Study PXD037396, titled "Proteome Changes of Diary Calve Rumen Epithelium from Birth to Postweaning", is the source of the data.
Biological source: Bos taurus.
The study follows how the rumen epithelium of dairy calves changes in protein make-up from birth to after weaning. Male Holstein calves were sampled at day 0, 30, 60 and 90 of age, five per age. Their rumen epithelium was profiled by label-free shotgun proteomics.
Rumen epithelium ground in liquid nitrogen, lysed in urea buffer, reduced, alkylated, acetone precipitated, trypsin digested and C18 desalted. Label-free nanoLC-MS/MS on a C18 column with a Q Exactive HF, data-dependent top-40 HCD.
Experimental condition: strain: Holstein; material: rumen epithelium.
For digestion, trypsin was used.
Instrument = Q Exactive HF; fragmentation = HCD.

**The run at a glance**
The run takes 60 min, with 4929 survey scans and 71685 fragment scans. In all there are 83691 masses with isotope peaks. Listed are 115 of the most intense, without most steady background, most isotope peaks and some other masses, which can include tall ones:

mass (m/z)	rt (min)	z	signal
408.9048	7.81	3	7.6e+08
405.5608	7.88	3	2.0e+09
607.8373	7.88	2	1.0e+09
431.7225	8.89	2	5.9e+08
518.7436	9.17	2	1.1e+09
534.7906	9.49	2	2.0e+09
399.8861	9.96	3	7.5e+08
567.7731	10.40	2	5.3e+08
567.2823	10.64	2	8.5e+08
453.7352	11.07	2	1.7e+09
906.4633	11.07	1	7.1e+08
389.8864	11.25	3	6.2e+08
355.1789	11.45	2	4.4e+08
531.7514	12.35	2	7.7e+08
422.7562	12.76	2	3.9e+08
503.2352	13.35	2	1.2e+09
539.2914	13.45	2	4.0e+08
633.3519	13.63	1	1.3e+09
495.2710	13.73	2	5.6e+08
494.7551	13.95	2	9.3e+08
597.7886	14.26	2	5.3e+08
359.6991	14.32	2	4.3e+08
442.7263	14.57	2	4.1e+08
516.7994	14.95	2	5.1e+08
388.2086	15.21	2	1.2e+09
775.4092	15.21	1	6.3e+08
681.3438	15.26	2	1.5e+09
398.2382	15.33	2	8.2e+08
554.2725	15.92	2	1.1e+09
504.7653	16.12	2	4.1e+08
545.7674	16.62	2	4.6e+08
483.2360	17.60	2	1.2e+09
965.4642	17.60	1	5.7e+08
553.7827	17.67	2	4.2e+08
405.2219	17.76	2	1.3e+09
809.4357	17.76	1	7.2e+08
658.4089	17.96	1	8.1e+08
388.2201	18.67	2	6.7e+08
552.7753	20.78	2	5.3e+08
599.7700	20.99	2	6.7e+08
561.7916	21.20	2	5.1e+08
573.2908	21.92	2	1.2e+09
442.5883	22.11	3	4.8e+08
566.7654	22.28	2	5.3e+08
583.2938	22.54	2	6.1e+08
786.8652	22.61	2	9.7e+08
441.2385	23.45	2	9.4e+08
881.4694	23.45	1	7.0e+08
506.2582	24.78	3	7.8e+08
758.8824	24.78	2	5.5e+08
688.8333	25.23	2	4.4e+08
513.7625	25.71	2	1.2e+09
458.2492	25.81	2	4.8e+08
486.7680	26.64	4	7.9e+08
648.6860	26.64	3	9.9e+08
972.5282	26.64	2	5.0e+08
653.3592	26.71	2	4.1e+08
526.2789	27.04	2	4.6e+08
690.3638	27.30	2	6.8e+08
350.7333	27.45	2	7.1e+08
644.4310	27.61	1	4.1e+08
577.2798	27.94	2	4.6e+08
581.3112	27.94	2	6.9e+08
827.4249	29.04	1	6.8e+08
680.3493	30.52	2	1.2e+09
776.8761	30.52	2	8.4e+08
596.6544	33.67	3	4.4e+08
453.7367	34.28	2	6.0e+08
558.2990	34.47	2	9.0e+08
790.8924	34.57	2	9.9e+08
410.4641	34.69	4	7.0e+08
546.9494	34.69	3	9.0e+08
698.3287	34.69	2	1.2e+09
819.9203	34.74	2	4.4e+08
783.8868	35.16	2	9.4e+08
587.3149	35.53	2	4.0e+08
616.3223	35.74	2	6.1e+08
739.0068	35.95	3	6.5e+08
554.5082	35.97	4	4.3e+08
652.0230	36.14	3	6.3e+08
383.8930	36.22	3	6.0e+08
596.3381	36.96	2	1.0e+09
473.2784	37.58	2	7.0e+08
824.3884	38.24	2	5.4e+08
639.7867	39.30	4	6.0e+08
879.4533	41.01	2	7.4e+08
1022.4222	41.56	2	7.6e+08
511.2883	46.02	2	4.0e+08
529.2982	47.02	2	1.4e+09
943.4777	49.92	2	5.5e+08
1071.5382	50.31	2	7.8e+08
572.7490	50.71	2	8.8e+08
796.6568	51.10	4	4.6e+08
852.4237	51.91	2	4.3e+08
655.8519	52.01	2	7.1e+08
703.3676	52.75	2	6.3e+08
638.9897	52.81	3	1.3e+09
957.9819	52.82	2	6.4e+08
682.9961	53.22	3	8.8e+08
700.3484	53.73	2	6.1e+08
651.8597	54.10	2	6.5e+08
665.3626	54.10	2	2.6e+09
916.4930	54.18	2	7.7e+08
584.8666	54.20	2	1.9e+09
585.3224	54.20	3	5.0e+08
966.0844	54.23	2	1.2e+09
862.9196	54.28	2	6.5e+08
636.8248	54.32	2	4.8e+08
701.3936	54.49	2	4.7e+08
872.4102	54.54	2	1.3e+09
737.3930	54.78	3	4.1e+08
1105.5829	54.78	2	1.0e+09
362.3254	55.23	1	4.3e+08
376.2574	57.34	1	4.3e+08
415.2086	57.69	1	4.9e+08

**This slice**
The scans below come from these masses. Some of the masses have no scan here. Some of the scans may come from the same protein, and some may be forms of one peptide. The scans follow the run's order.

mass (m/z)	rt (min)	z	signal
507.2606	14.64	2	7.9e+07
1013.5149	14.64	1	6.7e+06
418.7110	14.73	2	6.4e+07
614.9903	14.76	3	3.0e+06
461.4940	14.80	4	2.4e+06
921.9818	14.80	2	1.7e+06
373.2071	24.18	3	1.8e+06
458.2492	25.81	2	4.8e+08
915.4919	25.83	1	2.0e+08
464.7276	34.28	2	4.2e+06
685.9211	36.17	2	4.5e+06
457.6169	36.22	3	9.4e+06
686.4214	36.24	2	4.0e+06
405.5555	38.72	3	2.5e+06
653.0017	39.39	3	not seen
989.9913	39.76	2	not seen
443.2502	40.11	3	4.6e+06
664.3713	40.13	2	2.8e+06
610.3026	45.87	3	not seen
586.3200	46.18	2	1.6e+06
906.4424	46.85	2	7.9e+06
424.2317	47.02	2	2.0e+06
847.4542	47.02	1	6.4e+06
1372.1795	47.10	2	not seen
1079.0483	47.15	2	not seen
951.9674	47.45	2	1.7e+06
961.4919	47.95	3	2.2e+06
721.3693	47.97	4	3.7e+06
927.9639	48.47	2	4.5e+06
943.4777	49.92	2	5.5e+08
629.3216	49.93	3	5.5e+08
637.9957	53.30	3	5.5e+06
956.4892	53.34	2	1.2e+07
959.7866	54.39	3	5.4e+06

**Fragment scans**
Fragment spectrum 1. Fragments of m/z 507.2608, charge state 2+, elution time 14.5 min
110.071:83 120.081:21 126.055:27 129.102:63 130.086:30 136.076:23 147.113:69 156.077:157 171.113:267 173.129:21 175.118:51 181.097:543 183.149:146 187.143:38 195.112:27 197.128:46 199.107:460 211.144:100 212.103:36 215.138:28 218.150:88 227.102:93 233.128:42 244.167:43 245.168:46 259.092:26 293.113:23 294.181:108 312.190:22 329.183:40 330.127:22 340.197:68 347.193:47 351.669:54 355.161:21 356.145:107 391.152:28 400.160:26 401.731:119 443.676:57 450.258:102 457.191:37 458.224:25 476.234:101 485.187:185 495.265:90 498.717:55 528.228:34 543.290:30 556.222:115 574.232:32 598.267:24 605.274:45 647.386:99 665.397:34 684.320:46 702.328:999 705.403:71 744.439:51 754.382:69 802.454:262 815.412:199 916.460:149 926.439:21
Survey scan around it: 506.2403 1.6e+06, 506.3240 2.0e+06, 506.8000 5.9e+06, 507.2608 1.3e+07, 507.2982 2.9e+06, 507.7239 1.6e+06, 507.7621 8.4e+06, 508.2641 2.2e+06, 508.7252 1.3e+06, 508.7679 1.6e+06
Likeliest peptide: PTIPEEEAK - 99%
From: Peroxiredoxin-6 (PRDX6, O77834)
Explained peaks:
147.11 → y1+
218.15 → y2+
347.19 → y3+
476.23 → y4+
605.27 → y5+
702.33 → y6+
351.67 → y6++
815.41 → y7+
916.46 → y8+
199.11 → b2+
312.19 → b3+
129.10 → y1-H2O+
130.09 → y1-NH3+
329.18 → y3-H2O+
458.22 → y4-H2O+
684.32 → y6-H2O+
181.10 → b2-H2O+
294.18 → b3-H2O+
171.11 → a2+
183.15 → int IP-CO
187.14 → int TI-CO
197.13 → int TI-H2O
211.14 → int IP
215.14 → int TI
227.10 → int PE
259.09 → int EE
330.13 → int EEA
356.15 → int PEE
485.19 → int PEEE
556.22 → int PEEEA

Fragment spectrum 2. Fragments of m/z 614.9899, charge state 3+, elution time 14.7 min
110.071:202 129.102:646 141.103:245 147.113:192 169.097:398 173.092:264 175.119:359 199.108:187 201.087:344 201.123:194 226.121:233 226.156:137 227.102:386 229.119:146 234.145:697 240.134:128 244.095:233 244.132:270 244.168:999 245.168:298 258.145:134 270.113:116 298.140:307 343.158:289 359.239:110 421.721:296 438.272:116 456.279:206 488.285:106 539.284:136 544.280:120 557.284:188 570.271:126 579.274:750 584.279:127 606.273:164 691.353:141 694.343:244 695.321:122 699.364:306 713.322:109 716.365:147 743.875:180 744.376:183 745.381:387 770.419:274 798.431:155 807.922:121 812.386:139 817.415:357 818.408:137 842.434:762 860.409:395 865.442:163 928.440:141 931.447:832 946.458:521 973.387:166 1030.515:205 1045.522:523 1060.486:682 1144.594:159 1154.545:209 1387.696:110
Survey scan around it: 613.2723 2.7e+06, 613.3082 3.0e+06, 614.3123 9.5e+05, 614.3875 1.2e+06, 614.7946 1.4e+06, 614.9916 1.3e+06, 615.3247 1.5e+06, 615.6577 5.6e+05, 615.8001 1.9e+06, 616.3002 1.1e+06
Likeliest peptide: IDKVNEVVETNRPDSK - 99%
From: 26S proteasome non-ATPase regulatory subunit 6 (PSMD6, Q3T0B2)
Explained peaks:
147.11 → y1+
234.15 → y2+
716.37 → y6+
817.42 → y7+
946.46 → y8+
1045.52 → y9+
1144.59 → y10+
1387.70 → y12+
694.34 → y12++
743.88 → y13++
807.92 → y14++
865.44 → y15++
229.12 → b2+
456.28 → b4+
699.36 → b6+
798.43 → b7+
129.10 → y1-H2O+
928.44 → y8-H2O+
438.27 → b4-H2O+
201.12 → a2+
343.16 → int VNE
744.38 → y13++ isotope

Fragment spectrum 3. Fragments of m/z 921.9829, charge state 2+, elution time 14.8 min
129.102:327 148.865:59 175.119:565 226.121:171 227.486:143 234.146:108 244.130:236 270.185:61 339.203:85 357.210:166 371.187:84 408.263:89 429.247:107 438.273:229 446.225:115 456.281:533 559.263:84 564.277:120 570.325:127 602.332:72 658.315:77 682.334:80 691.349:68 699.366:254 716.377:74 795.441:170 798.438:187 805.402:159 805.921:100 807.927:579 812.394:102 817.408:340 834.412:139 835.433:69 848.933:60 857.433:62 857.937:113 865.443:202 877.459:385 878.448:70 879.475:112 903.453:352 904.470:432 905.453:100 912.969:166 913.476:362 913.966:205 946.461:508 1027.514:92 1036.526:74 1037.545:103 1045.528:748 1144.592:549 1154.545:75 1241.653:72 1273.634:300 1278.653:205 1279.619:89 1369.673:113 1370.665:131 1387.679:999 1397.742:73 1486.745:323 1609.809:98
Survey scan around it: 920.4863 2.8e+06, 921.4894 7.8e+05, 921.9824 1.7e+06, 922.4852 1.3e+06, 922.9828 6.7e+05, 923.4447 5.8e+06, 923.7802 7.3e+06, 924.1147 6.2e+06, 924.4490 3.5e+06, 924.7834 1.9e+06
The same neutral mass as scan 2, in a different charge state and at about the same time. Recurring here: scan 2's y6+, y7+, y8+, y9+, y10+, y12+, y14++ and y15++.
Likeliest peptide: IDKVNEVVETNRPDSK - 99%
From: 26S proteasome non-ATPase regulatory subunit 6 (PSMD6, Q3T0B2)
Explained peaks:
234.15 → y2+
446.23 → y4+
602.33 → y5+
716.38 → y6+
817.41 → y7+
946.46 → y8+
1045.53 → y9+
1144.59 → y10+
1273.63 → y11+
1387.68 → y12+
1486.75 → y13+
807.93 → y14++
865.44 → y15++
357.21 → b3+
456.28 → b4+
570.33 → b5+
699.37 → b6+
798.44 → b7+
1241.65 → b11+
1397.74 → b12+
1609.81 → b14+
805.40 → b14++
848.93 → b15++
129.10 → y1-H2O+
1027.51 → y9-H2O+
564.28 → y10-NH3++
1369.67 → y12-H2O+
1370.67 → y12-NH3+
339.20 → b3-H2O+
438.27 → b4-H2O+
682.33 → b6-NH3+
912.97 → parent-H2O++
913.48 → parent-NH3++
244.13 → int DK

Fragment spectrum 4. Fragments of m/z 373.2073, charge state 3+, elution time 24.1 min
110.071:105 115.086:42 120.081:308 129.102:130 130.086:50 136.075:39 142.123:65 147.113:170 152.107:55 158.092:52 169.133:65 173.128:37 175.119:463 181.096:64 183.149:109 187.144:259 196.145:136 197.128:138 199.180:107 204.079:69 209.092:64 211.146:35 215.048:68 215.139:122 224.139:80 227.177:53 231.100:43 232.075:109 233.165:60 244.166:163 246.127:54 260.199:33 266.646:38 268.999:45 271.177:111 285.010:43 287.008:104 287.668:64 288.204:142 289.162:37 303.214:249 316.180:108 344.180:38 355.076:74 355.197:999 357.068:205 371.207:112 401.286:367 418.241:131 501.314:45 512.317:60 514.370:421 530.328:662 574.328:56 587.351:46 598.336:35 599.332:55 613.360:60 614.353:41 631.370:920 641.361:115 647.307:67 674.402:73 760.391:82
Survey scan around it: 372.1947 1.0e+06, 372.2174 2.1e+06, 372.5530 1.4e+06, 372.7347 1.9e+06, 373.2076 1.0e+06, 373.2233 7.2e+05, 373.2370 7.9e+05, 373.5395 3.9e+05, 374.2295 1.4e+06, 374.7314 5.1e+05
Likeliest peptide: FPIIDDKNR - 45% / TLEAVVC(cam)GLR - 10%
The fragments do not clearly separate these candidates.
From: Peroxiredoxin-6 (PRDX6, O77834), if the peptide is right
Explained peaks, taking the likeliest candidate:
175.12 → y1+
289.16 → y2+
266.65 → y4++
647.31 → y5+
760.39 → y6+
158.09 → y1-NH3+
120.08 → imm(F)

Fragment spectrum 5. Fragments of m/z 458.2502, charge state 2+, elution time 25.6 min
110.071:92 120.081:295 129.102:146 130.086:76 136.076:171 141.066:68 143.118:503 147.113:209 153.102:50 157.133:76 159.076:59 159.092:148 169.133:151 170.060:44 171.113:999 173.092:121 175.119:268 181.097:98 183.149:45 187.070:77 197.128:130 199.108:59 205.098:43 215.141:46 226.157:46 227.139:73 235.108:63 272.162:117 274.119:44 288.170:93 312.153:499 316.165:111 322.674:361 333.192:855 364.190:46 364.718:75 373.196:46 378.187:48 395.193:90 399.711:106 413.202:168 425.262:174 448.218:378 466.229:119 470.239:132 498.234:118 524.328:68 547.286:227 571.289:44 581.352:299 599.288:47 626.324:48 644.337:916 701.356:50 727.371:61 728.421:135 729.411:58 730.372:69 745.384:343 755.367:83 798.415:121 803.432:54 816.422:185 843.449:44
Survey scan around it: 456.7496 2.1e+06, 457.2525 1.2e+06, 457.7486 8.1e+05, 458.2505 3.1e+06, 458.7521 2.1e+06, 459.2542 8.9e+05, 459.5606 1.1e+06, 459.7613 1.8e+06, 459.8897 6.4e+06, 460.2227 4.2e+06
Likeliest peptide: VATPVDWK - 99%
From: Peroxiredoxin-6 (PRDX6, O77834)
Explained peaks:
147.11 → y1+
333.19 → y2+
448.22 → y3+
547.29 → y4+
644.34 → y5+
322.67 → y5++
745.38 → y6+
373.20 → y6++
816.42 → y7+
171.11 → b2+
272.16 → b3+
129.10 → y1-H2O+
130.09 → y1-NH3+
316.17 → y2-NH3+
626.32 → y5-H2O+
727.37 → y6-H2O+
364.19 → y6-H2O++
798.42 → y7-H2O+
399.71 → y7-H2O++
153.10 → b2-H2O+
143.12 → a2+
169.13 → int PV-CO
173.09 → int AT
181.10 → int TP-H2O
197.13 → int PV
199.11 → int TP
312.15 → int PVD
413.20 → int TPVD
498.23 → int PVDW
159.09 → imm(W)

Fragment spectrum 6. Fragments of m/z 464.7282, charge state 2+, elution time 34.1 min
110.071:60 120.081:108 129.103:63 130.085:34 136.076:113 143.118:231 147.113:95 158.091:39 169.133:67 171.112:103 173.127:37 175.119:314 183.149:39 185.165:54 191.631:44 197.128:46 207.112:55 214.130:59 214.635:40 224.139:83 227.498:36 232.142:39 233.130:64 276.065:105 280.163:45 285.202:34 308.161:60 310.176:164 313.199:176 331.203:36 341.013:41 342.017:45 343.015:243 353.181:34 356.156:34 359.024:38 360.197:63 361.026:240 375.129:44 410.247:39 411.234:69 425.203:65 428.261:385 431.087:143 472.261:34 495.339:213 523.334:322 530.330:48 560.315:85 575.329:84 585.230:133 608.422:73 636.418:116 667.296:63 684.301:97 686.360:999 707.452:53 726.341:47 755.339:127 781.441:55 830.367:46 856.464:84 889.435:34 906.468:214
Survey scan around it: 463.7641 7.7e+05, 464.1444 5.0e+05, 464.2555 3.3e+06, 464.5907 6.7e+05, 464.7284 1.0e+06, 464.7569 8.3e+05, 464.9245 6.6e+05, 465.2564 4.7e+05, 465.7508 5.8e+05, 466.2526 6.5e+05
Likeliest peptide: NFDEILR with a sodium ion in place of a proton (+21.982 Da); the site is not settled - 25%
From: Peroxiredoxin-6 (PRDX6, O77834), if the peptide is right
Explained peaks:
175.12 → y1+
530.33 → y4+
158.09 → y1-NH3+
120.08 → imm(F)

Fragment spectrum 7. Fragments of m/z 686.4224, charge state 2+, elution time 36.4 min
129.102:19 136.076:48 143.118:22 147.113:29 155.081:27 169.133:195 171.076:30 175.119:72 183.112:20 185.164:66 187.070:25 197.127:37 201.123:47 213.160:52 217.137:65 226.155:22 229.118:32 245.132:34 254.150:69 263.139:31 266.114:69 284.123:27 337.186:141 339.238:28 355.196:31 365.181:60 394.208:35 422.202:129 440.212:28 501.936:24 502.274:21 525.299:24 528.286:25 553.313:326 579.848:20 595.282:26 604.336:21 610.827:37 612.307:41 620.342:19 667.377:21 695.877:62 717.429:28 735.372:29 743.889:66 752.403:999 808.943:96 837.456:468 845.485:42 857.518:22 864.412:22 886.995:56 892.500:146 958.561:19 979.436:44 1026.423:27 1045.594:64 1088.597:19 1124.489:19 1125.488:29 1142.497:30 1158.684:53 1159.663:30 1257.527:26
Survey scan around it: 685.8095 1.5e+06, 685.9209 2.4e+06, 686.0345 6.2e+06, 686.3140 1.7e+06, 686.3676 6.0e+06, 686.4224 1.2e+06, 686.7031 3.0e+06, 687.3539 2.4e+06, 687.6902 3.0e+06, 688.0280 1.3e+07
Likeliest peptide: VIISLQLTAEKR as its M+1 isotope - 90%
From: Peroxiredoxin-6 (PRDX6, O77834)
Explained peaks:
175.12 → y1+
604.34 → y5+
717.43 → y6+
845.49 → y7+
958.56 → y8+
1045.59 → y9+
1158.68 → y10+
579.85 → y10++
213.16 → b2+
185.16 → a2+

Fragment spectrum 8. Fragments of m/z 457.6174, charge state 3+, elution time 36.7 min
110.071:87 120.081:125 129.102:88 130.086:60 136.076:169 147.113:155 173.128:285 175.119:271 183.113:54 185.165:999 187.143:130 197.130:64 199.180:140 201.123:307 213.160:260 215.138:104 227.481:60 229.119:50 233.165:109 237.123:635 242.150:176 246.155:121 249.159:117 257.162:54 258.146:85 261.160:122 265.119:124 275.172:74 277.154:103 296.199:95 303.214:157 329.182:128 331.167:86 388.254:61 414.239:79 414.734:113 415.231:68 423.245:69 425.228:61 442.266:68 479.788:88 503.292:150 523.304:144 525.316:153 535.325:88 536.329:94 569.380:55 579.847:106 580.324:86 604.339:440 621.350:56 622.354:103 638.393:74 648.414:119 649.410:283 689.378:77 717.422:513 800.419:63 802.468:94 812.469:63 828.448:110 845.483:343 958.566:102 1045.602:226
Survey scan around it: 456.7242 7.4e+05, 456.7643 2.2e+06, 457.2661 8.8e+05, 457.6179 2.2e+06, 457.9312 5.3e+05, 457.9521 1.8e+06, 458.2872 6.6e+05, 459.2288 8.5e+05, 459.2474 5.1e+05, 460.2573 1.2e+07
Likeliest peptide: VIISLQLTAEKR - 99%
From: Peroxiredoxin-6 (PRDX6, O77834)
Explained peaks:
175.12 → y1+
303.21 → y2+
503.29 → y4+
604.34 → y5+
717.42 → y6+
845.48 → y7+
423.25 → y7++
958.57 → y8+
479.79 → y8++
1045.60 → y9+
523.30 → y9++
579.85 → y10++
213.16 → b2+
415.23 → y3-NH3+
828.45 → y7-NH3+
414.73 → y7-NH3++
185.17 → a2+
173.13 → int IS-CO
183.11 → int IS-H2O
187.14 → int LT-CO
197.13 → int LT-H2O
201.12 → int IS
215.14 → int LT
242.15 → int LQ
258.15 → int EK
329.18 → int SLQ
442.27 → int ISLQ

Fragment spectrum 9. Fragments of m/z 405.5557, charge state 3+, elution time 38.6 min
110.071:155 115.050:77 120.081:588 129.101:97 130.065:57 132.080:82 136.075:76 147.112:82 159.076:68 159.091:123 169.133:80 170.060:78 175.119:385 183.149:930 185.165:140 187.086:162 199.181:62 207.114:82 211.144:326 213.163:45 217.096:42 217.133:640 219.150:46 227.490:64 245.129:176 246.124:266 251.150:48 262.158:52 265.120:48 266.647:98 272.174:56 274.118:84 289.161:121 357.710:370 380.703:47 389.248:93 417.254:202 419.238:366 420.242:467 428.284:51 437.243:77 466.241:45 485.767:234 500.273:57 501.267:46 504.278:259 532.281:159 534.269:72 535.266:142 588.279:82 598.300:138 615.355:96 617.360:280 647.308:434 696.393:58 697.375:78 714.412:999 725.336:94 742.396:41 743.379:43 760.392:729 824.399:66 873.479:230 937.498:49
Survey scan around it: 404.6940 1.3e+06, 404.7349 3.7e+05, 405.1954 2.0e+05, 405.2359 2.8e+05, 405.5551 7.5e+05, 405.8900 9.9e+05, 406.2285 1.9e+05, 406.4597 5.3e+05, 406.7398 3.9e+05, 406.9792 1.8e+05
Likeliest peptide: PFPIIDDKNR - 99%
From: Peroxiredoxin-6 (PRDX6, O77834)
Explained peaks:
175.12 → y1+
289.16 → y2+
417.25 → y3+
532.28 → y4+
266.65 → y4++
647.31 → y5+
760.39 → y6+
380.70 → y6++
873.48 → y7+
437.24 → y7++
485.77 → y8++
245.13 → b2+
743.38 → y6-NH3+
217.13 → a2+
120.08 → imm(F)

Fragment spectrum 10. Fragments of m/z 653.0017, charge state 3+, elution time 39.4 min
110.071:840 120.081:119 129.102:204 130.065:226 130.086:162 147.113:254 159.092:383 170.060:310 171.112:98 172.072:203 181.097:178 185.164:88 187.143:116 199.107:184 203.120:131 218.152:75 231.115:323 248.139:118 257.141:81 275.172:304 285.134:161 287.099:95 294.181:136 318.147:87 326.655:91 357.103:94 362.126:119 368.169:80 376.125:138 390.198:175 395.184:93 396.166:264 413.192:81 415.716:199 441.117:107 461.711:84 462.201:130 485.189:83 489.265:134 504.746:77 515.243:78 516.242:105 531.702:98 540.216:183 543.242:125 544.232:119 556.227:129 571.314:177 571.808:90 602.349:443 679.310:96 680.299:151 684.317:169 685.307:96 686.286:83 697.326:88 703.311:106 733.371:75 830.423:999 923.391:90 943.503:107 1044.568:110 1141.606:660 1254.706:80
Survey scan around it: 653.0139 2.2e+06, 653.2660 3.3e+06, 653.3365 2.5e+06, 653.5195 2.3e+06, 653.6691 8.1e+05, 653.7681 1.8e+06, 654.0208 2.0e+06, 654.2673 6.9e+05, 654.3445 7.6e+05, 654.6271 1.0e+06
Likeliest peptide: NGDSVMVLPTIPEEEAKK - 99%
From: Peroxiredoxin-6 (PRDX6, O77834)
Explained peaks:
147.11 → y1+
733.37 → y6+
830.42 → y7+
415.72 → y7++
943.50 → y8+
1044.57 → y9+
1141.61 → y10+
571.31 → y10++
1254.71 → y11+
172.07 → b2+
287.10 → b3+
703.31 → b7+
129.10 → y1-H2O+
130.09 → y1-NH3+
357.10 → b4-NH3+
685.31 → b7-H2O+
686.29 → b7-NH3+
318.15 → int SVM
485.19 → int PEEE
556.23 → int PEEEA
684.32 → int PEEEAK

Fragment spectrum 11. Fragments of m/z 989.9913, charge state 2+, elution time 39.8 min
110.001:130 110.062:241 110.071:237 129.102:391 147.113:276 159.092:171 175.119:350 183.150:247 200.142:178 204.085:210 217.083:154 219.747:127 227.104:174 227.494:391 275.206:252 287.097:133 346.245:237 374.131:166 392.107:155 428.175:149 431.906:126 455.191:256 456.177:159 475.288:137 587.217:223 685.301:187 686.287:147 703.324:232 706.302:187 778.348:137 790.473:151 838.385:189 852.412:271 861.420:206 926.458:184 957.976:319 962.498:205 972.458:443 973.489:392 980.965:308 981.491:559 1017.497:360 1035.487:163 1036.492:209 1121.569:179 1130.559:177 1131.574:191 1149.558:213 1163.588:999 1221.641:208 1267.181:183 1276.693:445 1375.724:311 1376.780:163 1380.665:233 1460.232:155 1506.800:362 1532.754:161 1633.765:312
Relative to scan 10, this peptide measures about 21.98 Da heavier. Shared peaks include that scan's b3+ and y1+. Moved by the same mass: that scan's y7+ to 852.41, y10+ to 1163.59, y11+ to 1276.69.
Likeliest peptide: NGDSVMVLPTIPEEEAKK and a sodium ion in place of a proton (+21.982 Da), position not fixed by the fragments - 90%
From: Peroxiredoxin-6 (PRDX6, O77834)
Explained peaks:
147.11 → y1+
275.21 → y2+
346.25 → y3+
475.29 → y4+
852.41 → y7+
1163.59 → y10+
1276.69 → y11+
1375.72 → y12+
1506.80 → y13+
287.10 → b3+
374.13 → b4+
1633.77 → b15+
129.10 → y1-H2O+
455.19 → b5-H2O+
456.18 → b5-NH3+
587.22 → b6-NH3+
685.30 → b7-H2O+
686.29 → b7-NH3+
981.49 → parent-NH3++
706.30 → int PE(na)EEAK

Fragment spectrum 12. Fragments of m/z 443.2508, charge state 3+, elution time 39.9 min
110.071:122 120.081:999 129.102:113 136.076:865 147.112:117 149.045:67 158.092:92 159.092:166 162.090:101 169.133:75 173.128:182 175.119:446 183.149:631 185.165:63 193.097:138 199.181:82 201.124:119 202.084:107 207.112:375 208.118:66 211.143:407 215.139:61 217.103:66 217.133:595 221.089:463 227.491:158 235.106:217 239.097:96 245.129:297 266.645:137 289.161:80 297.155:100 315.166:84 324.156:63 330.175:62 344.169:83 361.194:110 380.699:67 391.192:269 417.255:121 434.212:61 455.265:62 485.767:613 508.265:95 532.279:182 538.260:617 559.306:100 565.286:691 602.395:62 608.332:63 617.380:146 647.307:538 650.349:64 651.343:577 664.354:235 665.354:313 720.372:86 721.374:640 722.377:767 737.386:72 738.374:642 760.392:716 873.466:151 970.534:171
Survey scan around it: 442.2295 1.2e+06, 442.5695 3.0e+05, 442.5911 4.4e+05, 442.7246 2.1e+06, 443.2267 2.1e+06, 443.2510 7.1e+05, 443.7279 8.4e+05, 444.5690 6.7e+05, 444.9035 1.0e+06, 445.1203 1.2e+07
Compared with scan 9, the neutral mass is about 113.09 Da heavier. Shared peaks include scan 9's y3+, y4+, y4++, y5+, y6+, y6++, y7+ and y8++.
Likeliest peptide: LPFPIIDDKNR - 99%
From: Peroxiredoxin-6 (PRDX6, O77834)
Explained peaks:
175.12 → y1+
289.16 → y2+
417.26 → y3+
532.28 → y4+
266.65 → y4++
647.31 → y5+
324.16 → y5++
760.39 → y6+
380.70 → y6++
873.47 → y7+
970.53 → y8+
485.77 → y8++
559.31 → y9++
211.14 → b2+
455.27 → b4+
158.09 → y1-NH3+
183.15 → a2+
120.08 → imm(F)

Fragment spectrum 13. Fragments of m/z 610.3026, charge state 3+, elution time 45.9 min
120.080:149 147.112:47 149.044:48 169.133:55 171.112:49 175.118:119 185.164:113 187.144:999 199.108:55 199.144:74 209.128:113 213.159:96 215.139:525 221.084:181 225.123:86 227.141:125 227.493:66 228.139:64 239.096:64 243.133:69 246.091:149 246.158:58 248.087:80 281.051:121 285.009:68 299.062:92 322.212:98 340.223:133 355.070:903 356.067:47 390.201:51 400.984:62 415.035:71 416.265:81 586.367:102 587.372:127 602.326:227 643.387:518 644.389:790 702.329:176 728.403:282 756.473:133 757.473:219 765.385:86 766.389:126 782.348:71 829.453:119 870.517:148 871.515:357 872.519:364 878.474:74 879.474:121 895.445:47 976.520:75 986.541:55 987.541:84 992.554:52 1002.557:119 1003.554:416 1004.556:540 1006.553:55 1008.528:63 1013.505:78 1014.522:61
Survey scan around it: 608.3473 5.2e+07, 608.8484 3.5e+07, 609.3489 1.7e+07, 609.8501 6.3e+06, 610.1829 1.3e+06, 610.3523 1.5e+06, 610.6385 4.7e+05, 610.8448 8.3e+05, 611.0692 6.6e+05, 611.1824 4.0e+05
Relative to scan 10, the neutral mass is about 128.10 Da lighter. Shared peaks include that scan's y1+. Moved by the same mass: scan 10's y7+ to 702.33 (y6+ here), y10+ to 1013.51 (y9+ here).
Likeliest peptide: NGDSVMVLPTIPEEEAK - 90%
From: Peroxiredoxin-6 (PRDX6, O77834)
Explained peaks:
147.11 → y1+
702.33 → y6+
1013.51 → y9+
728.40 → y13++
895.45 → b9-H2O+

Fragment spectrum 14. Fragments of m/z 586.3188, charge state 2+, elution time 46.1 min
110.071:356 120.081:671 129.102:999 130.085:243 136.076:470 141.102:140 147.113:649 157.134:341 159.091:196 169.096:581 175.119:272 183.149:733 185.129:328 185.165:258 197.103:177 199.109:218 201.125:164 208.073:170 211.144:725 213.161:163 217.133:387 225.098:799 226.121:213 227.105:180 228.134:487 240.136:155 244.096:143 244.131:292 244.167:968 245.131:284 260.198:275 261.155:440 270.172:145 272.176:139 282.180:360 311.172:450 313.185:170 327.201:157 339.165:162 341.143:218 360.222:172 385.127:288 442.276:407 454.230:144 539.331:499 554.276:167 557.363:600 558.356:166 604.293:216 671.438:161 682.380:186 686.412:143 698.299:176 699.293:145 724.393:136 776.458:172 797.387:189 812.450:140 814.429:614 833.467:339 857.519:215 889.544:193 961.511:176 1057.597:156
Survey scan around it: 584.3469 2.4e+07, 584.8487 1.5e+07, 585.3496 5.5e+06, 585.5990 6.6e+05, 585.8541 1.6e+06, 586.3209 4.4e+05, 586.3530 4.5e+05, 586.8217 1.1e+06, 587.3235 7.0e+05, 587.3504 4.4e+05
Compared with scan 12, this peptide measures about 156.11 Da lighter. Shared peaks include that scan's b2+. Moved by the same mass: scan 12's y3+ to 261.16 (y2+ here), y6+ to 604.29 (y5+ here), y8+ to 814.43 (y7+ here).
Likeliest peptide: LPFPIIDDKN - 65%
From: Peroxiredoxin-6 (PRDX6, O77834), if the peptide is right
Explained peaks:
261.16 → y2+
604.29 → y5+
814.43 → y7+
211.14 → b2+
244.13 → y2-NH3+
183.15 → a2+
120.08 → imm(F)

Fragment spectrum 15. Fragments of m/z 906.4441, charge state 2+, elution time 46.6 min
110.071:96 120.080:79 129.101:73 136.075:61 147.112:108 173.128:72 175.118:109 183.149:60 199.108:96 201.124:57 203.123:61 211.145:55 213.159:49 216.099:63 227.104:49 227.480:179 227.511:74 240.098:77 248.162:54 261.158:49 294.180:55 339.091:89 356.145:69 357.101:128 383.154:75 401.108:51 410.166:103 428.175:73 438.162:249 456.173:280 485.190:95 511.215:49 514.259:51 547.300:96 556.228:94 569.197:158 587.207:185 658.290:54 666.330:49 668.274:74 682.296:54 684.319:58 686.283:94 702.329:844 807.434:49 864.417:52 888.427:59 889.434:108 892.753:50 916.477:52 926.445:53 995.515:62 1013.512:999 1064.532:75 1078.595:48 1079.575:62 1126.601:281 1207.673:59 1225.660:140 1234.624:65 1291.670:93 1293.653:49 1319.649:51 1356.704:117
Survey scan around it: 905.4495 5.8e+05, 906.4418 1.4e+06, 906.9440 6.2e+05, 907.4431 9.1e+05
Against scan 13, the neutral mass is about 17.01 Da lighter. Shared peaks include that scan's y1+, y6+ and y9+.
Likeliest peptide: N(-nh3)GDSVMVLPTIPEEEAK - 70%
From: Peroxiredoxin-6 (PRDX6, O77834), if the peptide is right
Explained peaks:
147.11 → y1+
702.33 → y6+
916.48 → y8+
1013.51 → y9+
1126.60 → y10+
1225.66 → y11+
1356.70 → y12+
357.10 → b4+
456.17 → b5+
587.21 → b6+
686.28 → b7+
129.10 → y1-H2O+
201.12 → y2-NH3+
684.32 → y6-H2O+
995.52 → y9-H2O+
1207.67 → y11-H2O+
339.09 → b4-H2O+
438.16 → b5-H2O+
569.20 → b6-H2O+
668.27 → b7-H2O+
428.18 → a5+
183.15 → int LP-CO
199.11 → int PT
211.15 → int LP
213.16 → int VL
227.10 → int PE
356.15 → int PEE
485.19 → int PEEE

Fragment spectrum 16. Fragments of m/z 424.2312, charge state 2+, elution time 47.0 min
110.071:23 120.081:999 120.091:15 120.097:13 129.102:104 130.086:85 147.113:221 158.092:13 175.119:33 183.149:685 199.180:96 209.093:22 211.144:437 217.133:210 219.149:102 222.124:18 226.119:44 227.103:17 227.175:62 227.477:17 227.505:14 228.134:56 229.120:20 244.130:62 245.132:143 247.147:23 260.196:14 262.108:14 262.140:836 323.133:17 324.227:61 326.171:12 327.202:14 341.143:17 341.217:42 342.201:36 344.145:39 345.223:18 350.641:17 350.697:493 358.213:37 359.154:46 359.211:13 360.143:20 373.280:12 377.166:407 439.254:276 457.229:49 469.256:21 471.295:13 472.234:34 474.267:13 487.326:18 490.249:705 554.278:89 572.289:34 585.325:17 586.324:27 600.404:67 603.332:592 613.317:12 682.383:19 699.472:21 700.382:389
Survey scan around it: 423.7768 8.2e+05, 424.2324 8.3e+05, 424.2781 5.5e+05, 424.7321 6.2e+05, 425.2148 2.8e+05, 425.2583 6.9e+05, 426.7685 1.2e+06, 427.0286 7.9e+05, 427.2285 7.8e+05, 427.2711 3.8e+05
Likeliest peptide: FPIIDDK - 99%
From: Peroxiredoxin-6 (PRDX6, O77834)
Explained peaks:
147.11 → y1+
262.14 → y2+
377.17 → y3+
490.25 → y4+
603.33 → y5+
700.38 → y6+
350.70 → y6++
245.13 → b2+
358.21 → b3+
471.30 → b4+
586.32 → b5+
129.10 → y1-H2O+
130.09 → y1-NH3+
244.13 → y2-H2O+
359.15 → y3-H2O+
360.14 → y3-NH3+
472.23 → y4-H2O+
585.33 → y5-H2O+
682.38 → y6-H2O+
217.13 → a2+
183.15 → int PI-CO
199.18 → int II-CO
211.14 → int PI
227.18 → int II
324.23 → int PII
342.20 → int IID
344.15 → int IDD
439.25 → int PIID
457.23 → int IIDD
554.28 → int PIIDD
120.08 → imm(F)

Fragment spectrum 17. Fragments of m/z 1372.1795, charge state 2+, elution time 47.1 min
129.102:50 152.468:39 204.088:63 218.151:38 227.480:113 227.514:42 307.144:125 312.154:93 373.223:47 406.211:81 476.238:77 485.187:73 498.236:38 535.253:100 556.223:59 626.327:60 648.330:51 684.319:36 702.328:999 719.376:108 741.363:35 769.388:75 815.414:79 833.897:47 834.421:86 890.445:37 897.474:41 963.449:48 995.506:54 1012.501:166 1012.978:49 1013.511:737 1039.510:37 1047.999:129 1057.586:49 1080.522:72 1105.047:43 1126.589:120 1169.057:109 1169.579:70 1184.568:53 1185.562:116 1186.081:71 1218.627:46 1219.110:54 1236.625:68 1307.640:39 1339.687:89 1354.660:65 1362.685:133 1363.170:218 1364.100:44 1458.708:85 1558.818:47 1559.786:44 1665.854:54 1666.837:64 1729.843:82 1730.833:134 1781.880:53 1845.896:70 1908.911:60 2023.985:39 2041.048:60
Likeliest peptide: VATPVDWKN(deam)GDSVM(ox)VLPTIPEEEAK as its M+1 isotope - 90%
From: Peroxiredoxin-6 (PRDX6, O77834)
Explained peaks:
218.15 → y2+
476.24 → y4+
702.33 → y6+
815.41 → y7+
1013.51 → y9+
1126.59 → y10+
1558.82 → y14+
1730.83 → y16+
1845.90 → y17+
1080.52 → y19++
769.39 → b7+
897.47 → b8+
1012.50 → b9+
1184.57 → b11+
1729.84 → b16+
2041.05 → b19+
129.10 → y1-H2O+
684.32 → y6-H2O+
995.51 → y9-H2O+
1781.88 → y17-CH4SO+
1665.85 → b16-CH4SO+
2023.99 → b19-NH3+
1339.69 → parent-CH4SO++
1362.69 → parent-H2O++
1363.17 → parent-NH3++
312.15 → int PVD
485.19 → int PEEE
498.24 → int PVDW
556.22 → int PEEEA
626.33 → int PVDWK
1185.56 → b11+ isotope

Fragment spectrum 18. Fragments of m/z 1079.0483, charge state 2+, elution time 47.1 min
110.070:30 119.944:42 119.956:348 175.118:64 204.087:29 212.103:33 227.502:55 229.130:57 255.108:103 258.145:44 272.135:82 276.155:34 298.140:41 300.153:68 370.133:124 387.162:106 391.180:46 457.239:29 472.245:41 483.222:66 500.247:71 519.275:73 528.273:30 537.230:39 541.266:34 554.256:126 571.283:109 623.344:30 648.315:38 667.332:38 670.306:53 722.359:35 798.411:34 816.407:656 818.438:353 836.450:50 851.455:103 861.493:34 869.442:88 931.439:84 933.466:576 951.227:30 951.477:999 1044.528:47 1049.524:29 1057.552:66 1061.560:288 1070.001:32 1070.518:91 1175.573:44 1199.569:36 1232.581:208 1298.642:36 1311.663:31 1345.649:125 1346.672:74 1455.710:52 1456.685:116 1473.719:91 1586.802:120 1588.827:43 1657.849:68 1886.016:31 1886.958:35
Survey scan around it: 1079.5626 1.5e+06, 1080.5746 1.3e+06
Likeliest peptide: NR(cit)DLAIQLGMLDPAEKDEK - 99%
From: Peroxiredoxin-6 (PRDX6, O77834)
Explained peaks:
276.16 → y2+
391.18 → y3+
519.28 → y4+
648.32 → y5+
816.41 → y7+
931.44 → y8+
1044.53 → y9+
1175.57 → y10+
1232.58 → y11+
1345.65 → y12+
1473.72 → y13+
1586.80 → y14+
1657.85 → y15+
272.14 → b2+
387.16 → b3+
500.25 → b4+
571.28 → b5+
258.15 → y2-H2O+
798.41 → y7-H2O+
1455.71 → y13-H2O+
1456.69 → y13-NH3+
255.11 → b2-NH3+
370.13 → b3-NH3+
483.22 → b4-NH3+
554.26 → b5-NH3+
667.33 → b6-NH3+
1070.52 → parent-NH3++
298.14 → int PAE
300.15 → int DLA
457.24 → int R(cit)DLA
670.31 → int PAEKDE

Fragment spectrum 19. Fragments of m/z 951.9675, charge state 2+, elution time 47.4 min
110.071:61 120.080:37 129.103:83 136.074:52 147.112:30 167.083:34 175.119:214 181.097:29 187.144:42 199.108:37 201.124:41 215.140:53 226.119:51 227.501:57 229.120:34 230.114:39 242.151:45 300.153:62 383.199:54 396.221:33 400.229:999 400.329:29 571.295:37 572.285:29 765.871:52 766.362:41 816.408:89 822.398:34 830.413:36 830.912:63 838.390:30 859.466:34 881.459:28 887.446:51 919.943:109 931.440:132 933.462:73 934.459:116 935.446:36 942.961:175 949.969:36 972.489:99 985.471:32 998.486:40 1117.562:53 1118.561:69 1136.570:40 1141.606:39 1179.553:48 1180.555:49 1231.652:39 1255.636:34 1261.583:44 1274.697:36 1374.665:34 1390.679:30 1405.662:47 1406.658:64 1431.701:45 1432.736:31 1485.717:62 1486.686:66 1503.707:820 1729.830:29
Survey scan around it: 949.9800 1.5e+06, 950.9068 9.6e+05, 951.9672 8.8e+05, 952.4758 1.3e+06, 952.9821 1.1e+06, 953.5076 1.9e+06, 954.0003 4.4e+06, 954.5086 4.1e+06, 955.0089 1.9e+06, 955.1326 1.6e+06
Likeliest peptide: none found

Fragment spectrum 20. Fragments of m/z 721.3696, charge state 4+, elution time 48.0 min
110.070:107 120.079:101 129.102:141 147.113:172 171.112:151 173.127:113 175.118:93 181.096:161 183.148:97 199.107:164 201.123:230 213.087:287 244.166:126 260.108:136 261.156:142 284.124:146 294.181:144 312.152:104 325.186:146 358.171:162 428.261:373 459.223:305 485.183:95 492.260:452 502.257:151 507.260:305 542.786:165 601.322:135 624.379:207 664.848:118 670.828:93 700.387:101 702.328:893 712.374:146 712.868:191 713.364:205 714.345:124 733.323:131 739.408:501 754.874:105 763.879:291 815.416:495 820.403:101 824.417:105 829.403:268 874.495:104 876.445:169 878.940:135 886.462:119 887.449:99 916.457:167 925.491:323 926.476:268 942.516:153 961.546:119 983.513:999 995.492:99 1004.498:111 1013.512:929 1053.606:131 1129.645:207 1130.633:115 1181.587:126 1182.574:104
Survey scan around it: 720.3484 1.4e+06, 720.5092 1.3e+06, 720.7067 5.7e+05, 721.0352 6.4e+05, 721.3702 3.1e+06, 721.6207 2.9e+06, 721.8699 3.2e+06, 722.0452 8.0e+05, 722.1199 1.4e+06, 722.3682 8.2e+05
Relative to scan 13, the neutral mass is about 1053.56 Da heavier. Shared peaks include scan 13's y1+, y6+ and y9+.
Likeliest peptide: RVATPVDWKN(deam)GDSVMVLPTIPEEEAK - 95%
From: Peroxiredoxin-6 (PRDX6, O77834)
Explained peaks:
147.11 → y1+
702.33 → y6+
815.42 → y7+
916.46 → y8+
1013.51 → y9+
507.26 → y9++
876.45 → y24+++
428.26 → b4+
624.38 → b6+
739.41 → b7+
925.49 → b8+
670.83 → b12++
714.35 → b13++
763.88 → b14++
829.40 → b15++
878.94 → b16++
129.10 → y1-H2O+
201.12 → y2-NH3+
995.49 → y9-H2O+
120.08 → b2-NH3++
754.87 → b14-H2O++
820.40 → b15-H2O++
926.48 → b17-H2O++
171.11 → int VA
181.10 → int TP-H2O
199.11 → int TP
485.18 → int PEEE

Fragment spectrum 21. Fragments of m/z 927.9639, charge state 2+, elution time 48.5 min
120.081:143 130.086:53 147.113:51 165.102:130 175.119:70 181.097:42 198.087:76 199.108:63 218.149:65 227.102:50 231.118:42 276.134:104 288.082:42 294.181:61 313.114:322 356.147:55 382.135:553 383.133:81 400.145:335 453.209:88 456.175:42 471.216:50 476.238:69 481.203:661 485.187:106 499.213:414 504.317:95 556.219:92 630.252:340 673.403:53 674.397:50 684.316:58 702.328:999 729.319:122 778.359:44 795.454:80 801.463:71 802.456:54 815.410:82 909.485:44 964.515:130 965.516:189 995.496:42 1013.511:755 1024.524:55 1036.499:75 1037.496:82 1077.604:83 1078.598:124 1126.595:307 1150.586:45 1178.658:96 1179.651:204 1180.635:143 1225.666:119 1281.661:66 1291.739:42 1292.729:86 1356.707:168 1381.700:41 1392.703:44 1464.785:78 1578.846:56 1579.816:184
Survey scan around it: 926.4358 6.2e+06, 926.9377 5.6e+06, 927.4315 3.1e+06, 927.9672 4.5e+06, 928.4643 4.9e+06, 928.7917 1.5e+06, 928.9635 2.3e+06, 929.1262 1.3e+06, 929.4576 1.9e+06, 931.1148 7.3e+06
Against scan 13, this peptide measures about 26.03 Da heavier. Recurring here: scan 13's y1+, y6+ and y9+.
Likeliest peptide: (+26)-NGDSVMVLPTIPEEEAK - 90%
From: Peroxiredoxin-6 (PRDX6, O77834)
Explained peaks:
147.11 → y1+
218.15 → y2+
476.24 → y4+
702.33 → y6+
815.41 → y7+
1013.51 → y9+
1126.60 → y10+
1225.67 → y11+
1356.71 → y12+
198.09 → b2+
313.11 → b3+
400.15 → b4+
499.21 → b5+
630.25 → b6+
729.32 → b7+
130.09 → y1-NH3+
684.32 → y6-H2O+
995.50 → y9-H2O+
382.14 → b4-H2O+
481.20 → b5-H2O+
471.22 → a5+
181.10 → int PT-H2O
199.11 → int PT
227.10 → int PE
485.19 → int PEEE

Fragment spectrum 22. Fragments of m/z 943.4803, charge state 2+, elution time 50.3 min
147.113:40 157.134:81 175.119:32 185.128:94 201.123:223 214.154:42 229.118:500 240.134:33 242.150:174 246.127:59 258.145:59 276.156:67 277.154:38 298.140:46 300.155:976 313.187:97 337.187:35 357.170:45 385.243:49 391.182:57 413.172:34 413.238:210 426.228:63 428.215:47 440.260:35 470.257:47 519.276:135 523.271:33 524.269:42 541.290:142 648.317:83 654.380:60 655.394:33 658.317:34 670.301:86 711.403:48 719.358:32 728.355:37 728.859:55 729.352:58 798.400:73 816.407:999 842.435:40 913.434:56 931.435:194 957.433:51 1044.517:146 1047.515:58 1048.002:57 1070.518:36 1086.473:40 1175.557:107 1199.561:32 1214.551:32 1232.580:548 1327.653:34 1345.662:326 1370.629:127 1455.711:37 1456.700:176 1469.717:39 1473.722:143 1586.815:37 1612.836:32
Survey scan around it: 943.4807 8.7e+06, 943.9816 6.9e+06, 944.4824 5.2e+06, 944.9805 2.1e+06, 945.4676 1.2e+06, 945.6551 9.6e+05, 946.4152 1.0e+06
Compared with scan 18, this peptide measures about 271.14 Da lighter. Shared peaks include that scan's y7+, y8+, y9+, y10+, y11+, y12+, y13+ and y14+. Moved by the same mass: scan 18's b4+ to 229.12 (b2+ here), b5+ to 300.16 (b3+ here).
Likeliest peptide: DLAIQLGMLDPAEKDEK - 99%
From: Peroxiredoxin-6 (PRDX6, O77834)
Explained peaks:
147.11 → y1+
276.16 → y2+
391.18 → y3+
519.28 → y4+
648.32 → y5+
719.36 → y6+
816.41 → y7+
931.44 → y8+
1044.52 → y9+
1175.56 → y10+
1232.58 → y11+
1345.66 → y12+
1473.72 → y13+
1586.82 → y14+
229.12 → b2+
300.16 → b3+
413.24 → b4+
654.38 → b6+
711.40 → b7+
842.44 → b8+
258.15 → y2-H2O+
798.40 → y7-H2O+
913.43 → y8-H2O+
1327.65 → y12-H2O+
1455.71 → y13-H2O+
1456.70 → y13-NH3+
728.36 → y13-H2O++
728.86 → y13-NH3++
524.27 → b5-NH3+
201.12 → a2+
385.24 → a4+
157.13 → int LA-CO
185.13 → int LA
214.15 → int IQ-CO
242.15 → int IQ
298.14 → int PAE
313.19 → int AIQ
670.30 → int PAEKDE

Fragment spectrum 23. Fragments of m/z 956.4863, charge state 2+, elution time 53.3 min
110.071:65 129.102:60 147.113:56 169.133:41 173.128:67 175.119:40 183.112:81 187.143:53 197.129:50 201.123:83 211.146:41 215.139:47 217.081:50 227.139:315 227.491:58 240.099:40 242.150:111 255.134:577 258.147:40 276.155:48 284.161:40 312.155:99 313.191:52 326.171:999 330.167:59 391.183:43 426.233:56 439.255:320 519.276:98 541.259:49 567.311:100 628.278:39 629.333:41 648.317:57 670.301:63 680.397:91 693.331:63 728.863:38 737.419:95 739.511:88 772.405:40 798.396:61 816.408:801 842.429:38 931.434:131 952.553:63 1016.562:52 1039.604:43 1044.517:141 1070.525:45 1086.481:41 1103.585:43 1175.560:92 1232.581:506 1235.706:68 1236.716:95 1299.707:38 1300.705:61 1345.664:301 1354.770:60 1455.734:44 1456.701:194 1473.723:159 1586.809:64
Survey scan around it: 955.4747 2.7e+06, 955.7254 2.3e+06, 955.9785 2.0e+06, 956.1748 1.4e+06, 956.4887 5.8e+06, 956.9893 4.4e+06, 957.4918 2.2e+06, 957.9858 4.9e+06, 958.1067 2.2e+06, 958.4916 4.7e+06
Against scan 22, this peptide measures about 26.01 Da heavier. The peaks in common include that scan's y7+, y8+, y9+, y10+, y11+, y12+, y13+ and y14+. Moved by the same mass: that scan's b2+ to 255.13, b3+ to 326.17, b4+ to 439.26, b6+ to 680.40, b7+ to 737.42.
Likeliest peptide: (+26)-DLAIQLGMLDPAEKDEK - 85%
From: Peroxiredoxin-6 (PRDX6, O77834)
Explained peaks:
147.11 → y1+
276.16 → y2+
391.18 → y3+
519.28 → y4+
648.32 → y5+
816.41 → y7+
931.43 → y8+
1044.52 → y9+
1175.56 → y10+
1232.58 → y11+
1345.66 → y12+
1473.72 → y13+
1586.81 → y14+
255.13 → b2+
326.17 → b3+
439.26 → b4+
567.31 → b5+
680.40 → b6+
737.42 → b7+
129.10 → y1-H2O+
258.15 → y2-H2O+
798.40 → y7-H2O+
1456.70 → y13-NH3+
227.14 → a2+
242.15 → int IQ
426.23 → int PAEK
541.26 → int PAEKD
670.30 → int PAEKDE

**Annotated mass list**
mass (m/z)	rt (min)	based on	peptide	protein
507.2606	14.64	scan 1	PTIPEEEAK	PRDX6
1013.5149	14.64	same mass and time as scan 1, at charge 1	PTIPEEEAK	PRDX6
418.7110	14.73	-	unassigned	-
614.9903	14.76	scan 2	IDKVNEVVETNRPDSK	PSMD6
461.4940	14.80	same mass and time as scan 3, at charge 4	IDKVNEVVETNRPDSK	PSMD6
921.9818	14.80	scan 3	IDKVNEVVETNRPDSK	PSMD6
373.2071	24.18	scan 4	FPIIDDKNR (only a guess)	PRDX6, if the peptide is right
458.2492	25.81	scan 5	VATPVDWK	PRDX6
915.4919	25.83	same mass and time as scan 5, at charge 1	VATPVDWK	PRDX6
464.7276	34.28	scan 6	NFDEILR, carrying a sodium ion in place of a proton (+21.982 Da) at an undetermined site (only a guess)	PRDX6, if the peptide is right
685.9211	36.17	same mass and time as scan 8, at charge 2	VIISLQLTAEKR	PRDX6
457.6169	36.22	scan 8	VIISLQLTAEKR	PRDX6
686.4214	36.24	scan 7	VIISLQLTAEKR as its M+1 isotope	PRDX6
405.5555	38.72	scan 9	PFPIIDDKNR	PRDX6
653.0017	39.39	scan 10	NGDSVMVLPTIPEEEAKK	PRDX6
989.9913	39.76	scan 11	NGDSVMVLPTIPEEEAKK with a sodium ion in place of a proton (+21.982 Da) (unlocalised)	PRDX6
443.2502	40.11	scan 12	LPFPIIDDKNR	PRDX6
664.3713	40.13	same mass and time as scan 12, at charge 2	LPFPIIDDKNR	PRDX6
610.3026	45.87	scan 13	NGDSVMVLPTIPEEEAK	PRDX6
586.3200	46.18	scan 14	LPFPIIDDKN (uncertain)	PRDX6, if the peptide is right
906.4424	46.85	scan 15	N(-nh3)GDSVMVLPTIPEEEAK (uncertain)	PRDX6, if the peptide is right
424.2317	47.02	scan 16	FPIIDDK	PRDX6
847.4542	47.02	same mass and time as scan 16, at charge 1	FPIIDDK	PRDX6
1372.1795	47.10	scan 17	VATPVDWKN(deam)GDSVM(ox)VLPTIPEEEAK as its M+1 isotope	PRDX6
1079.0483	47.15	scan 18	NR(cit)DLAIQLGMLDPAEKDEK	PRDX6
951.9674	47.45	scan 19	unassigned	-
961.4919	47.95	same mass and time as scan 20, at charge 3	RVATPVDWKN(deam)GDSVMVLPTIPEEEAK	PRDX6
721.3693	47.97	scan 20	RVATPVDWKN(deam)GDSVMVLPTIPEEEAK	PRDX6
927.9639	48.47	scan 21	(+26)-NGDSVMVLPTIPEEEAK	PRDX6
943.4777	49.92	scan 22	DLAIQLGMLDPAEKDEK	PRDX6
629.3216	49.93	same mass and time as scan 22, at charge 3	DLAIQLGMLDPAEKDEK	PRDX6
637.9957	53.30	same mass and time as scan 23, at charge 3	(+26)-DLAIQLGMLDPAEKDEK	PRDX6
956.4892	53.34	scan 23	(+26)-DLAIQLGMLDPAEKDEK	PRDX6
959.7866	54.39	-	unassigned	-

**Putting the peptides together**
- Scans 1, 5, 7, 8, 9, 10, 11, 12, 13, 16, 17, 18, 20, 21, 22 and 23: 12 peptides of Peroxiredoxin-6 (PRDX6, O77834). These scans cover residues 98-125 and 163-200 of its 224 residues. Scans 4, 6, 14 and 15 may belong here too.